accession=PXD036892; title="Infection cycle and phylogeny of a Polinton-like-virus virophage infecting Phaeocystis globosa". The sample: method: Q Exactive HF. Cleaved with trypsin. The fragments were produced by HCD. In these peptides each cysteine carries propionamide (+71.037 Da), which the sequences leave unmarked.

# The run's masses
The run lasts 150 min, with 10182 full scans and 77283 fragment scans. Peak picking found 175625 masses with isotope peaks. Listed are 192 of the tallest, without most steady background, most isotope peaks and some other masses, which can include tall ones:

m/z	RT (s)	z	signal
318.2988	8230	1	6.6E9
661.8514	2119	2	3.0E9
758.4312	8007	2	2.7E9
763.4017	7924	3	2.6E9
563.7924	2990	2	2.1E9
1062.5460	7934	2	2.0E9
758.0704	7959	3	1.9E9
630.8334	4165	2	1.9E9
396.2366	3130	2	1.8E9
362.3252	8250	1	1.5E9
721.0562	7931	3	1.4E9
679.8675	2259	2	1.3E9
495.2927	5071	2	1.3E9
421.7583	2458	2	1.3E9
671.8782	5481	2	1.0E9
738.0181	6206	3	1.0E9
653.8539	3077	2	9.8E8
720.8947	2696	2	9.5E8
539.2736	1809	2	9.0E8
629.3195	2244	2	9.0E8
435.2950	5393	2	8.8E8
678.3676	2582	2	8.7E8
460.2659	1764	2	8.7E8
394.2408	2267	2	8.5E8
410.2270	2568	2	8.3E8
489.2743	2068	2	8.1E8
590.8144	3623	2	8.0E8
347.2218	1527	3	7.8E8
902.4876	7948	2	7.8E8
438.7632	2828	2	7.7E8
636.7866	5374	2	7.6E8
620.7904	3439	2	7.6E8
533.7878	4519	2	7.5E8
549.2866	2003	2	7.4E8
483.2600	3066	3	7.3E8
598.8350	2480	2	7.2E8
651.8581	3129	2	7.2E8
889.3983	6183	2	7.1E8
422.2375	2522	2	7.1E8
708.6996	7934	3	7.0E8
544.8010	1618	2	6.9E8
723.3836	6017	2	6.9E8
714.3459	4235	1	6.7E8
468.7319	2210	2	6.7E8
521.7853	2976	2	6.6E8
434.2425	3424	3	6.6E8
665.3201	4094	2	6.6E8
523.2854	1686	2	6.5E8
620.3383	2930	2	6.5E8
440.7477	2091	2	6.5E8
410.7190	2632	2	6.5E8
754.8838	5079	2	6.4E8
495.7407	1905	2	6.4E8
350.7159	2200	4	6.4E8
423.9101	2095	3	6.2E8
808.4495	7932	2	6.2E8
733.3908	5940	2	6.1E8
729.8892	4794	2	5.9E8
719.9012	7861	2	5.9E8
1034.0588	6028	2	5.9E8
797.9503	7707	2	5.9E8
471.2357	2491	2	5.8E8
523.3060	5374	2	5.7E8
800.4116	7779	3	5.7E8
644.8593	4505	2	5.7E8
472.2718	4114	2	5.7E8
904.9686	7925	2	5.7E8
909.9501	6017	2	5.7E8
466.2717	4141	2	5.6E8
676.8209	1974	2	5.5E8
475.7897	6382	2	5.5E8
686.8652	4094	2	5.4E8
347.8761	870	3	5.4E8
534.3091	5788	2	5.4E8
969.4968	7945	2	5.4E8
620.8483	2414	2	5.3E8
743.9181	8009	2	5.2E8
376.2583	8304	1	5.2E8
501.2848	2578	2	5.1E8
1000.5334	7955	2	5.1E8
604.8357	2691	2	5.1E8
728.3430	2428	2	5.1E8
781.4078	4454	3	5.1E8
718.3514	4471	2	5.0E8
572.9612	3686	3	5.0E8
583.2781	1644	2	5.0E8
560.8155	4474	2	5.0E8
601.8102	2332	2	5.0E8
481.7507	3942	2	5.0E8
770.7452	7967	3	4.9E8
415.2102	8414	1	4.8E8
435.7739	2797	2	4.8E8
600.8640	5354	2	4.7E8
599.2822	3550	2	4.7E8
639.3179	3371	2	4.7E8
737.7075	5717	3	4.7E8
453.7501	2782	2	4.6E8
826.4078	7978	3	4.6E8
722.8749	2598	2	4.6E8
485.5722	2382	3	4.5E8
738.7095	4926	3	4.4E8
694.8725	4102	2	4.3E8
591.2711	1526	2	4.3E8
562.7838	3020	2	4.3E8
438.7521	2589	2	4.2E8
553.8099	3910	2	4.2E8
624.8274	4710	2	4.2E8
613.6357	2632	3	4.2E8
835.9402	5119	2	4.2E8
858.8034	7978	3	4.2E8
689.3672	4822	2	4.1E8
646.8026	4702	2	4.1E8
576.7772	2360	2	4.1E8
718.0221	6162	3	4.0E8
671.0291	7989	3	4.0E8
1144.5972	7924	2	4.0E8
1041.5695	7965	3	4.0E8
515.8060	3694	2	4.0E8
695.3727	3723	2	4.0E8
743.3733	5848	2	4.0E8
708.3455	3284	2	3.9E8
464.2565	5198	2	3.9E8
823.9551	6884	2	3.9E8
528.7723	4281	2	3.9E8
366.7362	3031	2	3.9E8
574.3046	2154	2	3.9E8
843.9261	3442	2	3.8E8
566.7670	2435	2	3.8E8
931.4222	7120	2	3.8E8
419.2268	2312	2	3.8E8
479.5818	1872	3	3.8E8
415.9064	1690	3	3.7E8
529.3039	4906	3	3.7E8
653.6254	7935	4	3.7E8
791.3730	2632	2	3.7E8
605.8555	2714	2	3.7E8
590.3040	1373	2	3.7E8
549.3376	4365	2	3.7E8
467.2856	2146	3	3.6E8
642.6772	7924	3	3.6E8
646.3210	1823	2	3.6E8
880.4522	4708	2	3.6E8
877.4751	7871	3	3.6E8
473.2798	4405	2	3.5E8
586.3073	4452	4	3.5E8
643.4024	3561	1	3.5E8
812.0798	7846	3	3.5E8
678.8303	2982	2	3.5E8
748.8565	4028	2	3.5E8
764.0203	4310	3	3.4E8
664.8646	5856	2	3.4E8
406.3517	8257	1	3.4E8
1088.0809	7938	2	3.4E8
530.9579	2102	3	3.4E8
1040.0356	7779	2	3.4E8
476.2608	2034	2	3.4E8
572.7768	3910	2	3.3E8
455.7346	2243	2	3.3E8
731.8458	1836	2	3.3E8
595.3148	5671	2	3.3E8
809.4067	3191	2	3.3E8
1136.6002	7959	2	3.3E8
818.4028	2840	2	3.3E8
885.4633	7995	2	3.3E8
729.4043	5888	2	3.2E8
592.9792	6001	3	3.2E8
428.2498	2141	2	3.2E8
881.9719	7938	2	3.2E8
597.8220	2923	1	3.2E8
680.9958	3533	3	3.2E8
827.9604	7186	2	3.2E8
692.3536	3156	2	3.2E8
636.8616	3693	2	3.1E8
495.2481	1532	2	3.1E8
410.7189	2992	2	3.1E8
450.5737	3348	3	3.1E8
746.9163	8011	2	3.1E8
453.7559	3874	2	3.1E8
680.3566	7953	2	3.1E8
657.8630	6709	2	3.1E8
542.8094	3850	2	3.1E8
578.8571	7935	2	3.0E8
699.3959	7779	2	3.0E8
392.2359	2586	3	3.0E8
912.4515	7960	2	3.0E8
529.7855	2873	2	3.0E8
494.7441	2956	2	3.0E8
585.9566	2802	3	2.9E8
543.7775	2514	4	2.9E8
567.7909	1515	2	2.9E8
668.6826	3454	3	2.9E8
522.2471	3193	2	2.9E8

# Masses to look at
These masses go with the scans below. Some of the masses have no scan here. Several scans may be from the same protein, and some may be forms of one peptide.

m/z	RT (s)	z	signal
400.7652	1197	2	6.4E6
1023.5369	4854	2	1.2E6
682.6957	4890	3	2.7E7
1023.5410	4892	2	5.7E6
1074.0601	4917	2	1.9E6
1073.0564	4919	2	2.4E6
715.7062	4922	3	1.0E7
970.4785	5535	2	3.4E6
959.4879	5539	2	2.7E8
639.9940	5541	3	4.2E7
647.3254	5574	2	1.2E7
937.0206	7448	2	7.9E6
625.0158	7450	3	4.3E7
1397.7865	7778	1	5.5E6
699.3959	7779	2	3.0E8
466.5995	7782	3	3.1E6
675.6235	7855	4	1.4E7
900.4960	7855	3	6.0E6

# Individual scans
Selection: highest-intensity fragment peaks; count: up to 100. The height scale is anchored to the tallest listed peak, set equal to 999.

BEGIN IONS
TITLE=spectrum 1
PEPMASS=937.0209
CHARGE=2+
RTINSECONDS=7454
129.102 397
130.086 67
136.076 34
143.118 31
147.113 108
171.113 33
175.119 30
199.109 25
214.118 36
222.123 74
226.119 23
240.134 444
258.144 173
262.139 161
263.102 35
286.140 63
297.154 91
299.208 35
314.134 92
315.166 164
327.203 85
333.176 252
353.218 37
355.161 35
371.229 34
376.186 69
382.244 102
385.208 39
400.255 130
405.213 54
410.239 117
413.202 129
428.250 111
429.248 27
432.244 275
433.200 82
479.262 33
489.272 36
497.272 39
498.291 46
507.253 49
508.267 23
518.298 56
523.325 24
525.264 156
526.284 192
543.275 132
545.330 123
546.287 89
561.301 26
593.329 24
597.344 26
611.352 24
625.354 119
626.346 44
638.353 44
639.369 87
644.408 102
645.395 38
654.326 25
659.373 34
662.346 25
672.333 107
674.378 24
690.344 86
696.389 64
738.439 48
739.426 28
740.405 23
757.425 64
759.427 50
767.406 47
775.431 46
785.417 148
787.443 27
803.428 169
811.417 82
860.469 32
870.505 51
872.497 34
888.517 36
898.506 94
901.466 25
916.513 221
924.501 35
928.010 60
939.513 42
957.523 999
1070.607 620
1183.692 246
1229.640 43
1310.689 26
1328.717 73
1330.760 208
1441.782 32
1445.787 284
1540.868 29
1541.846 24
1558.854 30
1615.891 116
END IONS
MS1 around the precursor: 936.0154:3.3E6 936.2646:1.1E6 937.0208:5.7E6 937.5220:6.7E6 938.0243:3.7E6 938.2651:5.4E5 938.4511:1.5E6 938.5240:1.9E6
Interpreted peaks: 147.11: y1+, 262.14: y2+, 333.18: y3+, 432.24: y4+, 545.33: y5+, 759.43: y7+, 860.47: y8+, 957.52: y9+, 479.26: y9++, 1070.61: y10+, 1183.69: y11+, 1330.76: y12+, 1445.79: y13+, 1615.89: y15+, 872.50: y16++, 258.14: b2+, 315.17: b3+, 428.25: b4+, 543.28: b5+, 690.34: b6+, 803.43: b7+, 916.51: b8+, 1229.64: b11+, 1328.72: b12+, 1441.78: b13+, 1540.87: b14+, 129.10: y1-H2O+, 130.09: y1-NH3+, 939.51: y9-H2O+, 1541.85: y14-NH3+, 240.13: b2-H2O+, 297.15: b3-H2O+, 410.24: b4-H2O+, 525.26: b5-H2O+, 672.33: b6-H2O+, 785.42: b7-H2O+, 898.51: b8-H2O+, 1310.69: b12-H2O+, 400.26: a4+, 662.35: a6+, 775.43: a7+, 888.52: a8+, 928.01: p-H2O++, 143.12: internal GI-CO, 171.11: internal GI, 199.11: internal PT, 263.10: internal DF, 286.14: internal GID, 299.21: internal KGI, 314.13: internal PTD, 376.19: internal IDF, 413.20: internal PTDV, 489.27: internal IDFI, 526.28: internal PTDVI, 625.35: internal PTDVIV
Rank 1: EKGIDFILPTDVIVADK
Match probability: 99%
From: Phosphoglycerate kinase (PANT1444_LOCUS16923, A0A7S0F4H3, Phaeocystis antarctica)

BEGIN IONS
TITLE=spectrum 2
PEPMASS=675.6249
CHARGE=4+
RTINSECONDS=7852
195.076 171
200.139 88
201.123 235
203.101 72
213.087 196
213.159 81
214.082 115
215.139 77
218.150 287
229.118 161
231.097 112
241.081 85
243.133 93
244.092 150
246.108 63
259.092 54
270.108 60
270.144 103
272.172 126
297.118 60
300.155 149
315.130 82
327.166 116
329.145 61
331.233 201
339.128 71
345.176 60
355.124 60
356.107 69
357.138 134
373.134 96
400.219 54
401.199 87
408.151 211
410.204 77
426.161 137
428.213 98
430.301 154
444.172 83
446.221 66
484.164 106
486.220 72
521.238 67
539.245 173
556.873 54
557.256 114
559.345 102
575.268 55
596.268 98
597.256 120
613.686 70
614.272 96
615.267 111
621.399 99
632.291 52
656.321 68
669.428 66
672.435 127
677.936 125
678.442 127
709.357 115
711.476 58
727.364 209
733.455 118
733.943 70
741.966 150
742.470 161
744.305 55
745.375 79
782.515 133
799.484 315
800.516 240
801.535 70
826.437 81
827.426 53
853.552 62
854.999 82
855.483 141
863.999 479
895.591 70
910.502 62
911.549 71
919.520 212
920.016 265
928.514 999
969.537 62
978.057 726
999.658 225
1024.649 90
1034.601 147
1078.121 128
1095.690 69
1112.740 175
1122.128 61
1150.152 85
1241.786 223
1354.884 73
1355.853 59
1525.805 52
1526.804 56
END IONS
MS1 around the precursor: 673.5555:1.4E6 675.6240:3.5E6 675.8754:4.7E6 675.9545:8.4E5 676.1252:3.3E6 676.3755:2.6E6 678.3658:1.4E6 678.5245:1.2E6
Interpreted peaks: 218.15: y2+, 331.23: y3+, 430.30: y4+, 559.35: y5+, 672.44: y6+, 800.52: y7+, 999.66: y9+, 1112.74: y10+, 556.87: y10++, 1241.79: y11+, 621.40: y11++, 1354.88: y12+, 677.94: y12++, 741.97: y13++, 799.48: y14++, 864.00: y15++, 928.51: y16++, 978.06: y17++, 1034.60: y18++, 1078.12: y19++, 1150.15: y21++, 300.16: b3+, 401.20: b4+, 632.29: b7+, 745.38: b8+, 200.14: y2-H2O+, 201.12: y2-NH3+, 782.52: y7-H2O+, 669.43: y12-NH3++, 733.46: y13-NH3++, 855.00: y15-H2O++, 855.48: y15-NH3++, 919.52: y16-H2O++, 920.02: y16-NH3++, 969.54: y17-NH3++, 614.27: b7-H2O+, 727.36: b8-H2O+, 826.44: b9-H2O+, 203.10: internal ET-CO, 213.09: internal ET-H2O, 213.16: internal LV, 215.14: internal LE-CO, 229.12: internal VE, 231.10: internal ET, 241.08: internal EE-H2O, 243.13: internal LE, 244.09: internal DQ, 246.11: internal TGS, 259.09: internal EE, 345.18: internal GSSL, 355.12: internal EDQ-H2O, 373.13: internal EDQ, 486.22: internal EDQL, 678.44: y12++ isotope, 742.47: y13++ isotope
Rank 1: GLETGSSLVEEDQLELAKKLEVLAK
Match probability: 99%
From: Phosphoglycerate kinase (PANT1444_LOCUS16923, A0A7S0F4H3, Phaeocystis antarctica)

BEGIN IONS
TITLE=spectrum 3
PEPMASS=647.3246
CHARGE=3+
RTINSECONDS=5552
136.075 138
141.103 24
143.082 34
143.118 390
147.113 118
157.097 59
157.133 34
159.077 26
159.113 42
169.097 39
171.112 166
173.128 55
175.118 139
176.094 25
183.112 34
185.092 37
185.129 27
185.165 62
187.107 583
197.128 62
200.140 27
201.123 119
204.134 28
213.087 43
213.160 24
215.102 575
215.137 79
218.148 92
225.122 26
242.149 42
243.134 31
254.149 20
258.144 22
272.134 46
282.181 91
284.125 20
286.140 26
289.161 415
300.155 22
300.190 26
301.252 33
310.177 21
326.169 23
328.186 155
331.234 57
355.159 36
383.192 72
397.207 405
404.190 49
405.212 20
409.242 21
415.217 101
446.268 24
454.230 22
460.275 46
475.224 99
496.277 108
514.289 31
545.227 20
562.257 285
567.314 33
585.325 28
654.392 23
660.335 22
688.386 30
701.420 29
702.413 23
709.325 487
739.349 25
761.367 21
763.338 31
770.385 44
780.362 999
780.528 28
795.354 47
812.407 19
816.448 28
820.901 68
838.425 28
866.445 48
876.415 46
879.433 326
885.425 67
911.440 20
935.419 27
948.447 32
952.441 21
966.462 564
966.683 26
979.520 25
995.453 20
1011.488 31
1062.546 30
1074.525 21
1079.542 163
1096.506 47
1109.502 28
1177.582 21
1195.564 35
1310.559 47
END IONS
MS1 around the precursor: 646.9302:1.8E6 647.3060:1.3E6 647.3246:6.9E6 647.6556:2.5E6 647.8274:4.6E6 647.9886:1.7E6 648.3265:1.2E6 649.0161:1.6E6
Relative to scan 2, this peptide measures about 759.52 Da lighter. Recurring here: scan 2's b3+, y2+ and y3+. Moved by the same mass, divided by the ion's charge: scan 2's y21++ to 770.39 (y14++ here).
Interpreted peaks: 147.11: y1+, 218.15: y2+, 331.23: y3+, 460.28: y4+, 701.42: y6+, 816.45: y7+, 1096.51: y9+, 1195.56: y10+, 770.39: y14++, 820.90: y15++, 885.43: y16++, 171.11: b2+, 300.16: b3+, 995.45: b10+, 200.14: y2-H2O+, 201.12: y2-NH3+, 1177.58: y10-H2O+, 761.37: y14-H2O++, 876.42: y16-H2O++, 383.19: b4-H2O+, 143.12: a2+
Rank 1: GLETGSSLVEEDQLELAK with a sodium ion in place of a proton (+21.982 Da); the site is not settled
Match probability: 90%
From: Phosphoglycerate kinase (PANT1444_LOCUS16923, A0A7S0F4H3, Phaeocystis antarctica)

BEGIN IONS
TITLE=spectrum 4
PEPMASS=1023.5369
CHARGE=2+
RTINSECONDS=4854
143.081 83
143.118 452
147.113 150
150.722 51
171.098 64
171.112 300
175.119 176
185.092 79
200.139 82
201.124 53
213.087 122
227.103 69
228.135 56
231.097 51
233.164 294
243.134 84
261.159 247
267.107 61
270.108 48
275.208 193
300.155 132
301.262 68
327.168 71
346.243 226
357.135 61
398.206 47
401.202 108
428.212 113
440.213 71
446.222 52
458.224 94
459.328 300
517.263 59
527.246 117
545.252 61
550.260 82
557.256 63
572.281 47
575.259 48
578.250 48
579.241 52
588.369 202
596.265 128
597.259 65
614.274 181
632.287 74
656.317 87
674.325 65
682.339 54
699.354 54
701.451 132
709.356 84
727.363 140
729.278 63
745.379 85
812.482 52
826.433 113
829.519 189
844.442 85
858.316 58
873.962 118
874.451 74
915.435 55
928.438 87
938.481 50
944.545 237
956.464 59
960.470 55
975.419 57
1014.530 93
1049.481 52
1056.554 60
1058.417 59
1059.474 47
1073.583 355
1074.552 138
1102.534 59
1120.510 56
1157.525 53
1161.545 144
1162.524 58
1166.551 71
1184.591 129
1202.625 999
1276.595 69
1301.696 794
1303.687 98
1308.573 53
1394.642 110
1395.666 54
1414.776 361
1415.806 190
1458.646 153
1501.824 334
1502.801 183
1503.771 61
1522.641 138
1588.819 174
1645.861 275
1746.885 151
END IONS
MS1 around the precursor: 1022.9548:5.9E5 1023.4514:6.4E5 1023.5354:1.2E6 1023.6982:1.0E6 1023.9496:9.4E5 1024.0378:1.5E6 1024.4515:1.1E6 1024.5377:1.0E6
Relative to scan 2, this peptide measures about 653.41 Da lighter. The peaks in common include scan 2's b3+, b4+, b7+ and b8+. Moved by the same mass: that scan's y9+ to 346.24 (y3+ here), y10+ to 459.33 (y4+ here), y11+ to 588.37 (y5+ here).
Interpreted peaks: 147.11: y1+, 275.21: y2+, 346.24: y3+, 459.33: y4+, 588.37: y5+, 701.45: y6+, 829.52: y7+, 944.55: y8+, 1073.58: y9+, 1202.63: y10+, 1301.70: y11+, 1414.78: y12+, 1501.82: y13+, 1588.82: y14+, 1645.86: y15+, 1746.89: y16+, 873.96: y16++, 938.48: y17++, 171.11: b2+, 300.16: b3+, 401.20: b4+, 458.22: b5+, 545.25: b6+, 632.29: b7+, 745.38: b8+, 844.44: b9+, 1102.53: b11+, 812.48: y7-NH3+, 1056.55: y9-NH3+, 440.21: b5-H2O+, 527.25: b6-H2O+, 614.27: b7-H2O+, 727.36: b8-H2O+, 826.43: b9-H2O+, 143.12: a2+, 517.26: a6+, 1014.53: p-H2O++, 200.14: internal AK, 201.12: internal SL, 213.09: internal ET-H2O, 231.10: internal ET, 243.13: internal LE
Rank 1: GLETGSSLVEEDQLELAKK
Match probability: 99%
From: Phosphoglycerate kinase (PANT1444_LOCUS16923, A0A7S0F4H3, Phaeocystis antarctica)

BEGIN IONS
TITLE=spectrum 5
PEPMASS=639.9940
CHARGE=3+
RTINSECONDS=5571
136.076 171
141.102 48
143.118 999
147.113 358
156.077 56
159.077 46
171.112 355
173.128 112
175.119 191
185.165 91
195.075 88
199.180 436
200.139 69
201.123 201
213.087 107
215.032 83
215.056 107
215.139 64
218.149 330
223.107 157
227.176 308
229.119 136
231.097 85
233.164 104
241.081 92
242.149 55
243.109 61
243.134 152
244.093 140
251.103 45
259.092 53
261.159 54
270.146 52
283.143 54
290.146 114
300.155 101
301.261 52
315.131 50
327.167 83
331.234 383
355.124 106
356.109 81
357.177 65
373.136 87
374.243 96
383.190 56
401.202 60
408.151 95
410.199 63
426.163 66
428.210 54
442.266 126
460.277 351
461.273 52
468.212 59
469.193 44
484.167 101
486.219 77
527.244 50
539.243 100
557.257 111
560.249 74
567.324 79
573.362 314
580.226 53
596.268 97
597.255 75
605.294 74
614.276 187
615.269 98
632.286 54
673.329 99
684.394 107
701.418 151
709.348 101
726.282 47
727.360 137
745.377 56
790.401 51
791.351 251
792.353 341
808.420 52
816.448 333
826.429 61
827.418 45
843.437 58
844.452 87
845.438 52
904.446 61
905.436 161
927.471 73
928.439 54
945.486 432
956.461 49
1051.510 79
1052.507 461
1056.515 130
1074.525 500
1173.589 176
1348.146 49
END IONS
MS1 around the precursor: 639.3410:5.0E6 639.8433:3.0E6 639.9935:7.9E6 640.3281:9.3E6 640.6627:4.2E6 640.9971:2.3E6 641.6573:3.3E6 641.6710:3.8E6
Against scan 3, this peptide measures about 21.99 Da lighter. The peaks in common include that scan's b2+, b3+, y1+, y2+, y3+, y4+, y6+ and y7+. Shifted by that mass: that scan's y9+ to 1074.53, y10+ to 1173.59.
Interpreted peaks: 147.11: y1+, 218.15: y2+, 331.23: y3+, 460.28: y4+, 573.36: y5+, 701.42: y6+, 816.45: y7+, 945.49: y8+, 1074.53: y9+, 1173.59: y10+, 171.11: b2+, 300.16: b3+, 401.20: b4+, 632.29: b7+, 745.38: b8+, 844.45: b9+, 200.14: y2-H2O+, 201.12: y2-NH3+, 442.27: y4-H2O+, 684.39: y6-NH3+, 927.47: y8-H2O+, 1056.52: y9-H2O+, 383.19: b4-H2O+, 527.24: b6-H2O+, 614.28: b7-H2O+, 727.36: b8-H2O+, 826.43: b9-H2O+, 143.12: a2+, 159.08: internal TG, 213.09: internal ET-H2O, 215.14: internal LE-CO, 229.12: internal VE, 231.10: internal ET, 241.08: internal EE-H2O, 242.15: internal QL, 243.13: internal LE, 244.09: internal DQ, 259.09: internal EE, 355.12: internal EDQ-H2O, 357.18: internal DQL, 373.14: internal EDQ, 486.22: internal EDQL
Rank 1: GLETGSSLVEEDQLELAK
Match probability: 99%
From: Phosphoglycerate kinase (PANT1444_LOCUS16923, A0A7S0F4H3, Phaeocystis antarctica)

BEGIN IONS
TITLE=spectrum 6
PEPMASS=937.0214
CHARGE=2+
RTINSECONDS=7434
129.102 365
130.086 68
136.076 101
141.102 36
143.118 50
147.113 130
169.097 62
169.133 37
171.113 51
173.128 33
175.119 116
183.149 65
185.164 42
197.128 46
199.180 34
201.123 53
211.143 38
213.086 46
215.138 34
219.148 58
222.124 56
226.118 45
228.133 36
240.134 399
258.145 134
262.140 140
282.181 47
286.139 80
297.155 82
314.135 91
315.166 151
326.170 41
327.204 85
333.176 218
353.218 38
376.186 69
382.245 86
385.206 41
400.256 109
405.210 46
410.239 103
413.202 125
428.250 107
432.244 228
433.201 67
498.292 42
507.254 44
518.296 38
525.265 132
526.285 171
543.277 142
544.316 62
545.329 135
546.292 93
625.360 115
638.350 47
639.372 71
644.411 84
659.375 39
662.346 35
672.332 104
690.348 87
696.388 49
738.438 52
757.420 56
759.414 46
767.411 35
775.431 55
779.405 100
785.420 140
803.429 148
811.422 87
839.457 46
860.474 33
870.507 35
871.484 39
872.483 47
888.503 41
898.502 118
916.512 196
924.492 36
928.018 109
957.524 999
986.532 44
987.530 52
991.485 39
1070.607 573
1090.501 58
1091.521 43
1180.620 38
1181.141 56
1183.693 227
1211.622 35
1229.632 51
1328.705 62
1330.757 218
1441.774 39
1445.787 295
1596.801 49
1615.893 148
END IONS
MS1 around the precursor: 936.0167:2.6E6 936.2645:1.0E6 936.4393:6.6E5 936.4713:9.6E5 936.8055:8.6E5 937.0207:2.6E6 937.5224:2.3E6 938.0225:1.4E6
Same precursor as scan 1 and at about the same time. The peaks in common include that scan's y5+, y8+, y9+, y10+, y11+, y12+, y13+ and y15+.
Interpreted peaks: 147.11: y1+, 262.14: y2+, 333.18: y3+, 432.24: y4+, 545.33: y5+, 860.47: y8+, 957.52: y9+, 1070.61: y10+, 1183.69: y11+, 1330.76: y12+, 1445.79: y13+, 1615.89: y15+, 258.15: b2+, 315.17: b3+, 428.25: b4+, 543.28: b5+, 690.35: b6+, 803.43: b7+, 916.51: b8+, 1229.63: b11+, 1328.71: b12+, 129.10: y1-H2O+, 130.09: y1-NH3+, 240.13: b2-H2O+, 297.16: b3-H2O+, 410.24: b4-H2O+, 525.27: b5-H2O+, 672.33: b6-H2O+, 785.42: b7-H2O+, 898.50: b8-H2O+, 1211.62: b11-H2O+, 400.26: a4+, 662.35: a6+, 775.43: a7+, 928.02: p-H2O++, 143.12: internal GI-CO, 171.11: internal GI, 183.15: internal LP-CO, 211.14: internal LP, 286.14: internal GID, 314.14: internal PTD, 376.19: internal IDF, 413.20: internal PTDV, 526.29: internal PTDVI
Rank 1: EKGIDFILPTDVIVADK
Match probability: 99%
From: Phosphoglycerate kinase (PANT1444_LOCUS16923, A0A7S0F4H3, Phaeocystis antarctica)

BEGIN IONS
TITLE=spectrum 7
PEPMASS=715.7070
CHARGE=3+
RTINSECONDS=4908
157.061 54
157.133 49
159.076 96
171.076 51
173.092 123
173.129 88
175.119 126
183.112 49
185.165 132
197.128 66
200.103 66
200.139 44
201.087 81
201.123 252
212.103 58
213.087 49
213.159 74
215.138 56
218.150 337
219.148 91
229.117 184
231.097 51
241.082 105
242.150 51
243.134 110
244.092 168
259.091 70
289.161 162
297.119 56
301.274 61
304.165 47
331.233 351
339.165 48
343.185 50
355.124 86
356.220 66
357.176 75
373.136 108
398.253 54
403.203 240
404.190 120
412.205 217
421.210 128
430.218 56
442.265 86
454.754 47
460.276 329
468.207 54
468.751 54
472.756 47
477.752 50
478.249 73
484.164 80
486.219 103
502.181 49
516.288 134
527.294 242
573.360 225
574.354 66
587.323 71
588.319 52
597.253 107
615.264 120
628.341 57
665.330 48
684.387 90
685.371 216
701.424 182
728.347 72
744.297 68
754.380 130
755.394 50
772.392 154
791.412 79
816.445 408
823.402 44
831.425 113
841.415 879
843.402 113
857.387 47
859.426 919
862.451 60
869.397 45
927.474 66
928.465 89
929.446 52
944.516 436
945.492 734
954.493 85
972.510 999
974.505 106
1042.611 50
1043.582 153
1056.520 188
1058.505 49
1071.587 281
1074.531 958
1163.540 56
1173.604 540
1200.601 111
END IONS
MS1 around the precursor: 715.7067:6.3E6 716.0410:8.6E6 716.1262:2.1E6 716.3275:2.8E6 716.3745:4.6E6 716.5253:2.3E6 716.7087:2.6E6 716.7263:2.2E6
Relative to scan 5, the neutral mass is about 227.14 Da heavier. The peaks in common include scan 5's y3+, y4+, y5+, y6+, y7+, y8+, y9+ and y10+. Moved by the same mass: that scan's b2+ to 398.25 (b4+ here), b3+ to 527.29 (b5+ here), b4+ to 628.34 (b6+ here), b7+ to 859.43 (b9+ here), b8+ to 972.51 (b10+ here).
Interpreted peaks: 218.15: y2+, 331.23: y3+, 460.28: y4+, 573.36: y5+, 701.42: y6+, 816.45: y7+, 945.49: y8+, 1074.53: y9+, 1173.60: y10+, 398.25: b4+, 527.29: b5+, 628.34: b6+, 685.37: b7+, 343.19: b7++, 772.39: b8+, 859.43: b9+, 430.22: b9++, 972.51: b10+, 1071.59: b11+, 665.33: b13++, 200.14: y2-H2O+, 201.12: y2-NH3+, 442.27: y4-H2O+, 684.39: y6-NH3+, 927.47: y8-H2O+, 928.47: y8-NH3+, 1056.52: y9-H2O+, 754.38: b8-H2O+, 841.42: b9-H2O+, 421.21: b9-H2O++, 954.49: b10-H2O+, 477.75: b10-H2O++, 478.25: b10-NH3++, 944.52: a10+, 1043.58: a11+, 159.08: internal TG, 185.17: internal LV-CO, 213.09: internal ET-H2O, 213.16: internal LV, 215.14: internal LE-CO, 229.12: internal VE, 231.10: internal ET, 241.08: internal EE-H2O, 242.15: internal QL, 243.13: internal LE, 244.09: internal DQ, 259.09: internal EE, 355.12: internal EDQ-H2O, 356.22: internal LEL, 357.18: internal DQL, 373.14: internal EDQ, 486.22: internal EDQL, 502.18: internal EEDQ
Rank 1: ARGLETGSSLVEEDQLELAK
Match probability: 99%
From: Phosphoglycerate kinase (PANT1444_LOCUS16923, A0A7S0F4H3, Phaeocystis antarctica)

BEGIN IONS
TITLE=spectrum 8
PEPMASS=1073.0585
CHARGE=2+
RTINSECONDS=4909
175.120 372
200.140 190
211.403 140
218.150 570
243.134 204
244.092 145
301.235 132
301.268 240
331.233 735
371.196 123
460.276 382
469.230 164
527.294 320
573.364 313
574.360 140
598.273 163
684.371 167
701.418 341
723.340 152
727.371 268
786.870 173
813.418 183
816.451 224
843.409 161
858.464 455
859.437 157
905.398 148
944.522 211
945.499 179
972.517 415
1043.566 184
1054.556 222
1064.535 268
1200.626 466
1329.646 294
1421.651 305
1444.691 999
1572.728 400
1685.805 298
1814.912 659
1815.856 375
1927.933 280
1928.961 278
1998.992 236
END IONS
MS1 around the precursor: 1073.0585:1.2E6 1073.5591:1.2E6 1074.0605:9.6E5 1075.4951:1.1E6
The same neutral mass as scan 7, in a different charge state and at about the same time. Shared peaks include scan 7's b10+, y2+, y3+, y4+, y5+, y6+, y7+ and y8+.
Interpreted peaks: 218.15: y2+, 331.23: y3+, 460.28: y4+, 573.36: y5+, 701.42: y6+, 816.45: y7+, 945.50: y8+, 527.29: b5+, 859.44: b9+, 972.52: b10+, 1200.63: b12+, 1329.65: b13+, 1444.69: b14+, 1572.73: b15+, 786.87: b15++, 1685.81: b16+, 843.41: b16++, 1814.91: b17+, 1927.93: b18+, 1998.99: b19+, 200.14: y2-H2O+, 1054.56: b11-NH3+, 944.52: a10+, 1064.54: p-NH3++, 243.13: internal LE, 244.09: internal DQ
Rank 1: ARGLETGSSLVEEDQLELAK
Match probability: 99%
From: Phosphoglycerate kinase (PANT1444_LOCUS16923, A0A7S0F4H3, Phaeocystis antarctica)

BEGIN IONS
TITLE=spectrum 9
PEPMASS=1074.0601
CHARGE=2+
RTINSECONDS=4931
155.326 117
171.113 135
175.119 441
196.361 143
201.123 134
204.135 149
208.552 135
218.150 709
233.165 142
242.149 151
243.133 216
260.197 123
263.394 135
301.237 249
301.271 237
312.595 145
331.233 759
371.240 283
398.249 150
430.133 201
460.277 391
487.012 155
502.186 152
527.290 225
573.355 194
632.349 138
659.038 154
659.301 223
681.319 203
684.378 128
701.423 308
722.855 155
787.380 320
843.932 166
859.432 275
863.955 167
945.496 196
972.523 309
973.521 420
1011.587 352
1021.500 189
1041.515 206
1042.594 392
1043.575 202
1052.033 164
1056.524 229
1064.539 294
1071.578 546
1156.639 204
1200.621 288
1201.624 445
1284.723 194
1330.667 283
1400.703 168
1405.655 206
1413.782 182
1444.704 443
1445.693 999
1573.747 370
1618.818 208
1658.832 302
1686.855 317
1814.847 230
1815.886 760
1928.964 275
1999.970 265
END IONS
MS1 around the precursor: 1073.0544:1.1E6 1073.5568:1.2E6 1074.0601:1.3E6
Interpreted peaks: 218.15: y2+, 331.23: y3+, 460.28: y4+, 573.36: y5+, 701.42: y6+, 945.50: y8+, 1618.82: y15+, 398.25: b4+, 527.29: b5+, 859.43: b9+, 972.52: b10+, 1071.58: b11+, 1200.62: b12+, 1444.70: b14+, 722.86: b14++, 1814.85: b17+, 201.12: y2-NH3+, 1056.52: y9-H2O+, 1064.54: p-NH3++, 973.52: b10+ isotope, 1201.62: b12+ isotope
Rank 1: ARGLETGSSLVEEDQLELAK with an M+2 precursor
Match probability: 99%
From: Phosphoglycerate kinase (PANT1444_LOCUS16923, A0A7S0F4H3, Phaeocystis antarctica)

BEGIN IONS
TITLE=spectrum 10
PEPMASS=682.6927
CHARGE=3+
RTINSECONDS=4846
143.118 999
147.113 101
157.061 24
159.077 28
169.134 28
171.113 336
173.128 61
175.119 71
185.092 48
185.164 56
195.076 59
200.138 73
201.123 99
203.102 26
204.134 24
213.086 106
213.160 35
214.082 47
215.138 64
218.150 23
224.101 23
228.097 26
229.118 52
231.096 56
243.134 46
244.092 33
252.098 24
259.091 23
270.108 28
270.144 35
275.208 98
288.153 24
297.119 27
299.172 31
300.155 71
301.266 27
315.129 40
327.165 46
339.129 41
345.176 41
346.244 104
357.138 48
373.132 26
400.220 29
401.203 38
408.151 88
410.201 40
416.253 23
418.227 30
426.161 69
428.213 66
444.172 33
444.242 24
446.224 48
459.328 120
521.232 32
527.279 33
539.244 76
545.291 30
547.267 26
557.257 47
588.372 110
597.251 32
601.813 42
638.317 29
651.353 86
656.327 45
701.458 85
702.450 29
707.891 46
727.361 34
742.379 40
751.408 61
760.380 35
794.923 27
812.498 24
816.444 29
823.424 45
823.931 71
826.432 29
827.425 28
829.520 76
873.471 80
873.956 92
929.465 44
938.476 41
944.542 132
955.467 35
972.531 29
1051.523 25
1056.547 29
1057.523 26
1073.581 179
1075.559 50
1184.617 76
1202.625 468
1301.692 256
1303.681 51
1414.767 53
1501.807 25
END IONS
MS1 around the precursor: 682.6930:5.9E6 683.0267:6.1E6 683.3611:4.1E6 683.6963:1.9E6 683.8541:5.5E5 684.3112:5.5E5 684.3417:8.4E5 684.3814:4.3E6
The same neutral mass as scan 4, in a different charge state and at about the same time. Recurring here: that scan's y8+, y9+, y10+, y11+, y12+, y13+, y16++ and y17++.
Interpreted peaks: 147.11: y1+, 275.21: y2+, 346.24: y3+, 459.33: y4+, 588.37: y5+, 701.46: y6+, 829.52: y7+, 944.54: y8+, 1073.58: y9+, 1202.63: y10+, 601.81: y10++, 1301.69: y11+, 651.35: y11++, 1414.77: y12+, 707.89: y12++, 1501.81: y13+, 751.41: y13++, 794.92: y14++, 873.96: y16++, 938.48: y17++, 171.11: b2+, 300.16: b3+, 401.20: b4+, 1056.55: y9-NH3+, 1184.62: y10-H2O+, 929.47: y17-H2O++, 727.36: b8-H2O+, 826.43: b9-H2O+, 955.47: b10-H2O+, 143.12: a2+, 159.08: internal TG, 173.13: internal SL-CO, 185.16: internal LV-CO, 200.14: internal AK, 201.12: internal SL, 203.10: internal ET-CO, 213.09: internal ET-H2O, 213.16: internal LV, 215.14: internal LE-CO, 229.12: internal VE, 231.10: internal ET, 243.13: internal LE, 244.09: internal DQ, 259.09: internal EE, 270.14: internal SSL-H2O, 288.15: internal SSL, 345.18: internal GSSL, 373.13: internal EDQ
Rank 1: GLETGSSLVEEDQLELAKK
Match probability: 99%
From: Phosphoglycerate kinase (PANT1444_LOCUS16923, A0A7S0F4H3, Phaeocystis antarctica)

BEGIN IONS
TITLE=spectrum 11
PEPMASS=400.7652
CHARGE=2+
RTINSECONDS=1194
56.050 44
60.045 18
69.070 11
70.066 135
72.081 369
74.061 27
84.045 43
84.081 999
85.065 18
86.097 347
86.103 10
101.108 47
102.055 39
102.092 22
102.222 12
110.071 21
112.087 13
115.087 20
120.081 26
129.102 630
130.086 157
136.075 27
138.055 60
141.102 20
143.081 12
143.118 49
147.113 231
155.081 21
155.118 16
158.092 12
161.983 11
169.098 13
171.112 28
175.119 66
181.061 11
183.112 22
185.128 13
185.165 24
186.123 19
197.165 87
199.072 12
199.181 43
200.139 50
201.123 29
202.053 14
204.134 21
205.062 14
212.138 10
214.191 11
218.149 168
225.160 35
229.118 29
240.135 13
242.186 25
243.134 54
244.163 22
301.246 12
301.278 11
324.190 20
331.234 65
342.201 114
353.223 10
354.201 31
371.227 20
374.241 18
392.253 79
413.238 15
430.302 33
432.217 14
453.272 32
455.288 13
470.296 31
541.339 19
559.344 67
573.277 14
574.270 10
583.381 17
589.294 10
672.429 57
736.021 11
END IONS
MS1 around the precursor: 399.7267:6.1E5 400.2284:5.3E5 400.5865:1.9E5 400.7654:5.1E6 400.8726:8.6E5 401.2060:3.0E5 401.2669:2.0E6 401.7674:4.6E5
Compared with scan 2, the neutral mass is about 1898.95 Da lighter. Shared peaks include scan 2's y2+, y3+, y4+, y5+ and y6+.
Interpreted peaks: 147.11: y1+, 218.15: y2+, 331.23: y3+, 430.30: y4+, 559.34: y5+, 672.43: y6+, 242.19: b2+, 371.23: b3+, 470.30: b4+, 583.38: b5+, 129.10: y1-H2O+, 130.09: y1-NH3+, 200.14: y2-H2O+, 201.12: y2-NH3+, 541.34: y5-H2O+, 225.16: b2-NH3+, 354.20: b3-NH3+, 453.27: b4-NH3+, 101.11: a1+, 214.19: a2+, 392.25: p-NH3++, 324.19: internal LEV-H2O, 342.20: internal LEV, 413.24: internal EVLA, 455.29: internal LEVL, 72.08: Imm-V, 84.05: Imm-E-H2O, 84.08: Imm-K-NH3, 86.10: Imm-L/I, 102.06: Imm-E
Rank 1: KLEVLAK
Match probability: 99%
From: Phosphoglycerate kinase (PANT1444_LOCUS16923, A0A7S0F4H3, Phaeocystis antarctica)

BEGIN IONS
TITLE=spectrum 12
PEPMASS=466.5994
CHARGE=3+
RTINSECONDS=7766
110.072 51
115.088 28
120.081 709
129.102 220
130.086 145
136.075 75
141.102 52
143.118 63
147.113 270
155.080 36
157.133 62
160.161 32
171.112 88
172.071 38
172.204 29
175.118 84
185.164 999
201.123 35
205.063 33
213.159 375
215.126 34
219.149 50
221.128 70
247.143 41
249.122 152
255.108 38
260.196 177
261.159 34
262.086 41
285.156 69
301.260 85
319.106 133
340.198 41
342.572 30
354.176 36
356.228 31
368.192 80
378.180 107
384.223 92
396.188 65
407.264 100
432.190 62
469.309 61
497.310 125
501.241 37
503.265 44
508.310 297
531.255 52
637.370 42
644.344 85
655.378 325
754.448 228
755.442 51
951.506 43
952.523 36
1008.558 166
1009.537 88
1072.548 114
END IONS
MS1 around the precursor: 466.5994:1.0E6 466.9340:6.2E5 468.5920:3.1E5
Interpreted peaks: 147.11: y1+, 260.20: y2+, 407.26: y3+, 508.31: y4+, 655.38: y5+, 754.45: y6+, 1072.55: y10+, 213.16: b2+, 497.31: b6+, 644.34: b7+, 129.10: y1-H2O+, 130.09: y1-NH3+, 637.37: y5-H2O+, 185.16: a2+, 469.31: a6+, 143.12: internal IG-CO, 171.11: internal IG, 172.07: internal GGG, 205.06: internal GM(ox), 219.15: internal VF-CO, 221.13: internal FT-CO, 247.14: internal VF, 249.12: internal FT, 261.16: internal FL, 262.09: internal GGM(ox), 285.16: internal IGGG, 319.11: internal GGGM(ox), 378.18: internal FTF-H2O, 396.19: internal FTF, 120.08: Imm-F
Rank 1: IVIGGGM(ox)VFTFLK
Match probability: 99%
From: Phosphoglycerate kinase (PANT1444_LOCUS16923, A0A7S0F4H3, Phaeocystis antarctica)

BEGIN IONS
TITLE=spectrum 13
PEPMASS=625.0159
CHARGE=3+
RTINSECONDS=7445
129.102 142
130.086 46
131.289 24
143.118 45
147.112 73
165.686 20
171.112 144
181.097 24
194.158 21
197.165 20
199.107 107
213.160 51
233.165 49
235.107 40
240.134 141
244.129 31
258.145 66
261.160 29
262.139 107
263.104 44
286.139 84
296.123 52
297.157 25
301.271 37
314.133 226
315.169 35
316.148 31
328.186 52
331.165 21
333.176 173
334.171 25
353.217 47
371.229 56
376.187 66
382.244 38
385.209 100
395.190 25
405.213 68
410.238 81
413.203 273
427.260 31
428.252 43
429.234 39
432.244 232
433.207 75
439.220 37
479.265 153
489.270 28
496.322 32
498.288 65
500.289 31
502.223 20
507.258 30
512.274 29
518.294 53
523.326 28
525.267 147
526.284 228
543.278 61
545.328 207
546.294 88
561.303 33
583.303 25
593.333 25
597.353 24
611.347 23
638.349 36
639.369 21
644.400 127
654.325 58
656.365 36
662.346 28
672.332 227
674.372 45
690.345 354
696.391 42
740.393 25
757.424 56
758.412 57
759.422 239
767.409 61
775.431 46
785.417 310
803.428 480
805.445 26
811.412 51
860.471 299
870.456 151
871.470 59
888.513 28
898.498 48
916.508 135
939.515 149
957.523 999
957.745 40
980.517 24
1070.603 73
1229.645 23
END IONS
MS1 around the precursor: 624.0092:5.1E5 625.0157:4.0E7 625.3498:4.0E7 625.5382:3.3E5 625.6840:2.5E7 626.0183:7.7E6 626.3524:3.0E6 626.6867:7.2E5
The same neutral mass as scan 1, at another charge and at about the same time. Shared peaks include scan 1's y3+, y4+, y5+, y7+, y8+, y9+, y9++ and y10+.
Interpreted peaks: 147.11: y1+, 262.14: y2+, 333.18: y3+, 432.24: y4+, 545.33: y5+, 644.40: y6+, 759.42: y7+, 860.47: y8+, 957.52: y9+, 479.27: y9++, 1070.60: y10+, 258.15: b2+, 315.17: b3+, 428.25: b4+, 543.28: b5+, 690.35: b6+, 803.43: b7+, 916.51: b8+, 1229.65: b11+, 129.10: y1-H2O+, 130.09: y1-NH3+, 244.13: y2-H2O+, 316.15: y3-NH3+, 939.52: y9-H2O+, 240.13: b2-H2O+, 297.16: b3-H2O+, 410.24: b4-H2O+, 525.27: b5-H2O+, 672.33: b6-H2O+, 785.42: b7-H2O+, 898.50: b8-H2O+, 498.29: b9-H2O++, 662.35: a6+, 775.43: a7+, 888.51: a8+, 143.12: internal GI-CO, 171.11: internal GI, 181.10: internal PT-H2O, 199.11: internal PT, 213.16: internal VI, 233.17: internal FI-CO, 235.11: internal DF-CO, 261.16: internal FI, 263.10: internal DF, 286.14: internal GID, 296.12: internal PTD-H2O, 314.13: internal PTD, 328.19: internal DVI, 376.19: internal IDF, 413.20: internal PTDV, 429.23: internal TDVI, 433.21: internal GIDF, 489.27: internal IDFI, 526.28: internal PTDVI
Rank 1: EKGIDFILPTDVIVADK
Match probability: 99%
From: Phosphoglycerate kinase (PANT1444_LOCUS16923, A0A7S0F4H3, Phaeocystis antarctica)

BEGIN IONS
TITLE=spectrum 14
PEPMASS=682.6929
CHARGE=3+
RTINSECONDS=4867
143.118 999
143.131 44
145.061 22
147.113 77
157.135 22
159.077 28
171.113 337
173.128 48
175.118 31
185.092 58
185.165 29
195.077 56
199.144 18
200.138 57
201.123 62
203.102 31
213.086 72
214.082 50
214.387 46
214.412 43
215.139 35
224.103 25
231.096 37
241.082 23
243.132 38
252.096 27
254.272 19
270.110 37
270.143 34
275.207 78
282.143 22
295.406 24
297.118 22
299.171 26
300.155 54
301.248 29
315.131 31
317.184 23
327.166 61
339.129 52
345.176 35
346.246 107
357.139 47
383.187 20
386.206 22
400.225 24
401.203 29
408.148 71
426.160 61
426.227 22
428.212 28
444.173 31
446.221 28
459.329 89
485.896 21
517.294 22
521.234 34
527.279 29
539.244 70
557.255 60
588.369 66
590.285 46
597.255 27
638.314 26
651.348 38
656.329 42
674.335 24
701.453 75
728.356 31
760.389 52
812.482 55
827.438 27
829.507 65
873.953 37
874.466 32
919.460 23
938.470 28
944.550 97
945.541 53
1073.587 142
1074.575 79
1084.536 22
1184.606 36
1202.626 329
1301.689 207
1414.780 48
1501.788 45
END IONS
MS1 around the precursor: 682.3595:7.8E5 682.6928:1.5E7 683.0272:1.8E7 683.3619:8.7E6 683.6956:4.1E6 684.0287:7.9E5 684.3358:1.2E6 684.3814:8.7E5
Same precursor as scan 10 and at about the same time. Shared peaks include that scan's y9+, y10+, y11+, y11++, y12+, y13+, y16++ and y17++.
Interpreted peaks: 147.11: y1+, 275.21: y2+, 346.25: y3+, 459.33: y4+, 588.37: y5+, 701.45: y6+, 829.51: y7+, 944.55: y8+, 1073.59: y9+, 1202.63: y10+, 1301.69: y11+, 651.35: y11++, 1414.78: y12+, 1501.79: y13+, 873.95: y16++, 938.47: y17++, 171.11: b2+, 300.16: b3+, 401.20: b4+, 812.48: y7-NH3+, 1184.61: y10-H2O+, 282.14: b3-H2O+, 383.19: b4-H2O+, 143.12: a2+, 145.06: internal GS, 159.08: internal TG, 173.13: internal SL-CO, 200.14: internal AK, 201.12: internal SL, 203.10: internal ET-CO, 213.09: internal ET-H2O, 215.14: internal LE-CO, 231.10: internal ET, 243.13: internal LE, 345.18: internal GSSL
Rank 1: GLETGSSLVEEDQLELAKK
Match probability: 99%
From: Phosphoglycerate kinase (PANT1444_LOCUS16923, A0A7S0F4H3, Phaeocystis antarctica)

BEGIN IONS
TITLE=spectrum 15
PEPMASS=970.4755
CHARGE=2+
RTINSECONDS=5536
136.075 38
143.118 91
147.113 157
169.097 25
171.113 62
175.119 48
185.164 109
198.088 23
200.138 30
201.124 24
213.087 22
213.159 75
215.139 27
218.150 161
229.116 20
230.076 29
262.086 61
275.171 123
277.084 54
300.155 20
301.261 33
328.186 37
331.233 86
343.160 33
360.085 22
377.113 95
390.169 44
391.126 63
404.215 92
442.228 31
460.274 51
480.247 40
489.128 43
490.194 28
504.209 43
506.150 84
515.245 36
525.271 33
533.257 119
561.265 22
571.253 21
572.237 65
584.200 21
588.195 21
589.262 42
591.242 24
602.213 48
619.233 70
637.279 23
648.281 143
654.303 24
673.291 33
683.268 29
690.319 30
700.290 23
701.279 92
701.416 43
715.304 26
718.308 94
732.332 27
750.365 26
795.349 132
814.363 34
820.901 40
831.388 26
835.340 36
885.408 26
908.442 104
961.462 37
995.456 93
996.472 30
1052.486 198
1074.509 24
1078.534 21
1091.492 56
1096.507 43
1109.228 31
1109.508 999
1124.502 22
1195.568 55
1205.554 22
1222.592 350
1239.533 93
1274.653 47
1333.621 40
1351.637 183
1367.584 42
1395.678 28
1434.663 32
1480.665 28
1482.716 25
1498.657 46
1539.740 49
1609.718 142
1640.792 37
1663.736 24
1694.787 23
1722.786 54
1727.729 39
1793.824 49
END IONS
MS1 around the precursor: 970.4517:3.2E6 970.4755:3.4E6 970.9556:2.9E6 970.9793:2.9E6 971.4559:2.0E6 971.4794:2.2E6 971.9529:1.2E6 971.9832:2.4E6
Same neutral mass as scan 3, in a different charge state and at about the same time. Shared peaks include scan 3's y2+, y3+, y4+, y6+, y9+, y10+, y15++ and y16++.
Interpreted peaks: 147.11: y1+, 218.15: y2+, 331.23: y3+, 460.27: y4+, 701.42: y6+, 1096.51: y9+, 1195.57: y10+, 1395.68: y12+, 1482.72: y13+, 1539.74: y14+, 1640.79: y15+, 820.90: y15++, 885.41: y16++, 171.11: b2+, 300.16: b3+, 995.46: b10+, 1124.50: b11+, 1239.53: b12+, 1367.58: b13+, 1480.67: b14+, 1609.72: b15+, 1722.79: b16+, 1793.82: b17+, 200.14: y2-H2O+, 201.12: y2-NH3+, 143.12: a2+, 961.46: p-H2O++
Rank 1: GLETGSSLVEEDQLELAK with a sodium ion in place of a proton (+21.982 Da) (unlocalised)
Match probability: 90%
From: Phosphoglycerate kinase (PANT1444_LOCUS16923, A0A7S0F4H3, Phaeocystis antarctica)

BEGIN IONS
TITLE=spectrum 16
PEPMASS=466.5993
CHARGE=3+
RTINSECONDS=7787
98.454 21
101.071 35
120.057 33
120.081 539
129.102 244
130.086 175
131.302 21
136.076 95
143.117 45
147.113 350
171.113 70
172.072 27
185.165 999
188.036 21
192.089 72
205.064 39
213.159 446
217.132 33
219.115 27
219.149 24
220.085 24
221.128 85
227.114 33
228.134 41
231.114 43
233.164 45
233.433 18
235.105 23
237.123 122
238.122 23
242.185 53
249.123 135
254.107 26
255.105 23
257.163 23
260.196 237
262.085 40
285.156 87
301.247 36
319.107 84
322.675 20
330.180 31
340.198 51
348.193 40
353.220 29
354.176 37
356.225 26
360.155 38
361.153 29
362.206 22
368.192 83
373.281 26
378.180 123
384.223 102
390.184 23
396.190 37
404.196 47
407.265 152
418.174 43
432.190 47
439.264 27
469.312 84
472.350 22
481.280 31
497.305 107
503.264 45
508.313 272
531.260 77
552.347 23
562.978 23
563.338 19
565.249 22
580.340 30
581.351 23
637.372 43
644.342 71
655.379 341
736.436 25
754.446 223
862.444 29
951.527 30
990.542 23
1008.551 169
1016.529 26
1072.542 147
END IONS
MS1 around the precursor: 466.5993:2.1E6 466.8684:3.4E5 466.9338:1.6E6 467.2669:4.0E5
The same precursor as scan 12 and at about the same time. Shared peaks include scan 12's b7+, y1+, y2+, y3+, y4+, y5+, y6+ and y10+.
Interpreted peaks: 147.11: y1+, 260.20: y2+, 407.27: y3+, 508.31: y4+, 655.38: y5+, 754.45: y6+, 1072.54: y10+, 213.16: b2+, 497.31: b6+, 644.34: b7+, 129.10: y1-H2O+, 130.09: y1-NH3+, 242.19: y2-H2O+, 637.37: y5-H2O+, 736.44: y6-H2O+, 951.53: y9-CH4SO+, 1008.55: y10-CH4SO+, 580.34: b7-CH4SO+, 185.17: a2+, 469.31: a6+, 143.12: internal IG-CO, 171.11: internal IG, 172.07: internal GGG, 205.06: internal GM(ox), 221.13: internal FT-CO, 228.13: internal IGG, 231.11: internal FT-H2O, 249.12: internal FT, 262.09: internal GGM(ox), 285.16: internal IGGG, 319.11: internal GGGM(ox), 330.18: internal VFT-H2O, 348.19: internal VFT, 361.15: internal GGM(ox)V, 362.21: internal TFL, 378.18: internal FTF-H2O, 396.19: internal FTF, 120.08: Imm-F
Rank 1: IVIGGGM(ox)VFTFLK
Match probability: 99%
From: Phosphoglycerate kinase (PANT1444_LOCUS16923, A0A7S0F4H3, Phaeocystis antarctica)

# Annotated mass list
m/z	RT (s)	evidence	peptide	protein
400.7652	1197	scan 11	KLEVLAK	Phosphoglycerate kinase (A0A7S0F4H3)
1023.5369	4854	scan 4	GLETGSSLVEEDQLELAKK	Phosphoglycerate kinase (A0A7S0F4H3)
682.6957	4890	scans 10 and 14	GLETGSSLVEEDQLELAKK	Phosphoglycerate kinase (A0A7S0F4H3)
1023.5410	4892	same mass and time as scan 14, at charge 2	GLETGSSLVEEDQLELAKK	Phosphoglycerate kinase (A0A7S0F4H3)
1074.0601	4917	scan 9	ARGLETGSSLVEEDQLELAK with an M+2 precursor	Phosphoglycerate kinase (A0A7S0F4H3)
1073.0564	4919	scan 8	ARGLETGSSLVEEDQLELAK	Phosphoglycerate kinase (A0A7S0F4H3)
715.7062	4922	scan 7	ARGLETGSSLVEEDQLELAK	Phosphoglycerate kinase (A0A7S0F4H3)
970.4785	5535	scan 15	GLETGSSLVEEDQLELAK and a sodium ion in place of a proton (+21.982 Da), position not fixed by the fragments	Phosphoglycerate kinase (A0A7S0F4H3)
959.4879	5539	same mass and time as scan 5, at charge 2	GLETGSSLVEEDQLELAK	Phosphoglycerate kinase (A0A7S0F4H3)
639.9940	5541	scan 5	GLETGSSLVEEDQLELAK	Phosphoglycerate kinase (A0A7S0F4H3)
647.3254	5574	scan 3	GLETGSSLVEEDQLELAK, carrying a sodium ion in place of a proton (+21.982 Da) at an undetermined site	Phosphoglycerate kinase (A0A7S0F4H3)
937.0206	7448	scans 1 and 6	EKGIDFILPTDVIVADK	Phosphoglycerate kinase (A0A7S0F4H3)
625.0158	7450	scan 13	EKGIDFILPTDVIVADK	Phosphoglycerate kinase (A0A7S0F4H3)
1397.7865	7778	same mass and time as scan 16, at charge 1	IVIGGGM(ox)VFTFLK	Phosphoglycerate kinase (A0A7S0F4H3)
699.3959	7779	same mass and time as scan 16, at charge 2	IVIGGGM(ox)VFTFLK	Phosphoglycerate kinase (A0A7S0F4H3)
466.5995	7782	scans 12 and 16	IVIGGGM(ox)VFTFLK	Phosphoglycerate kinase (A0A7S0F4H3)
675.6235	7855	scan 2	GLETGSSLVEEDQLELAKKLEVLAK	Phosphoglycerate kinase (A0A7S0F4H3)
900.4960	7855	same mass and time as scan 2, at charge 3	GLETGSSLVEEDQLELAKKLEVLAK	Phosphoglycerate kinase (A0A7S0F4H3)

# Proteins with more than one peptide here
- Scans 1, 2, 3, 4, 5, 6, 7, 8, 9, 10, 11, 12, 13, 14, 15 and 16: 7 peptides of Phosphoglycerate kinase (PANT1444_LOCUS16923, A0A7S0F4H3, Phaeocystis antarctica). These scans cover residues 254-310 of its 436 residues.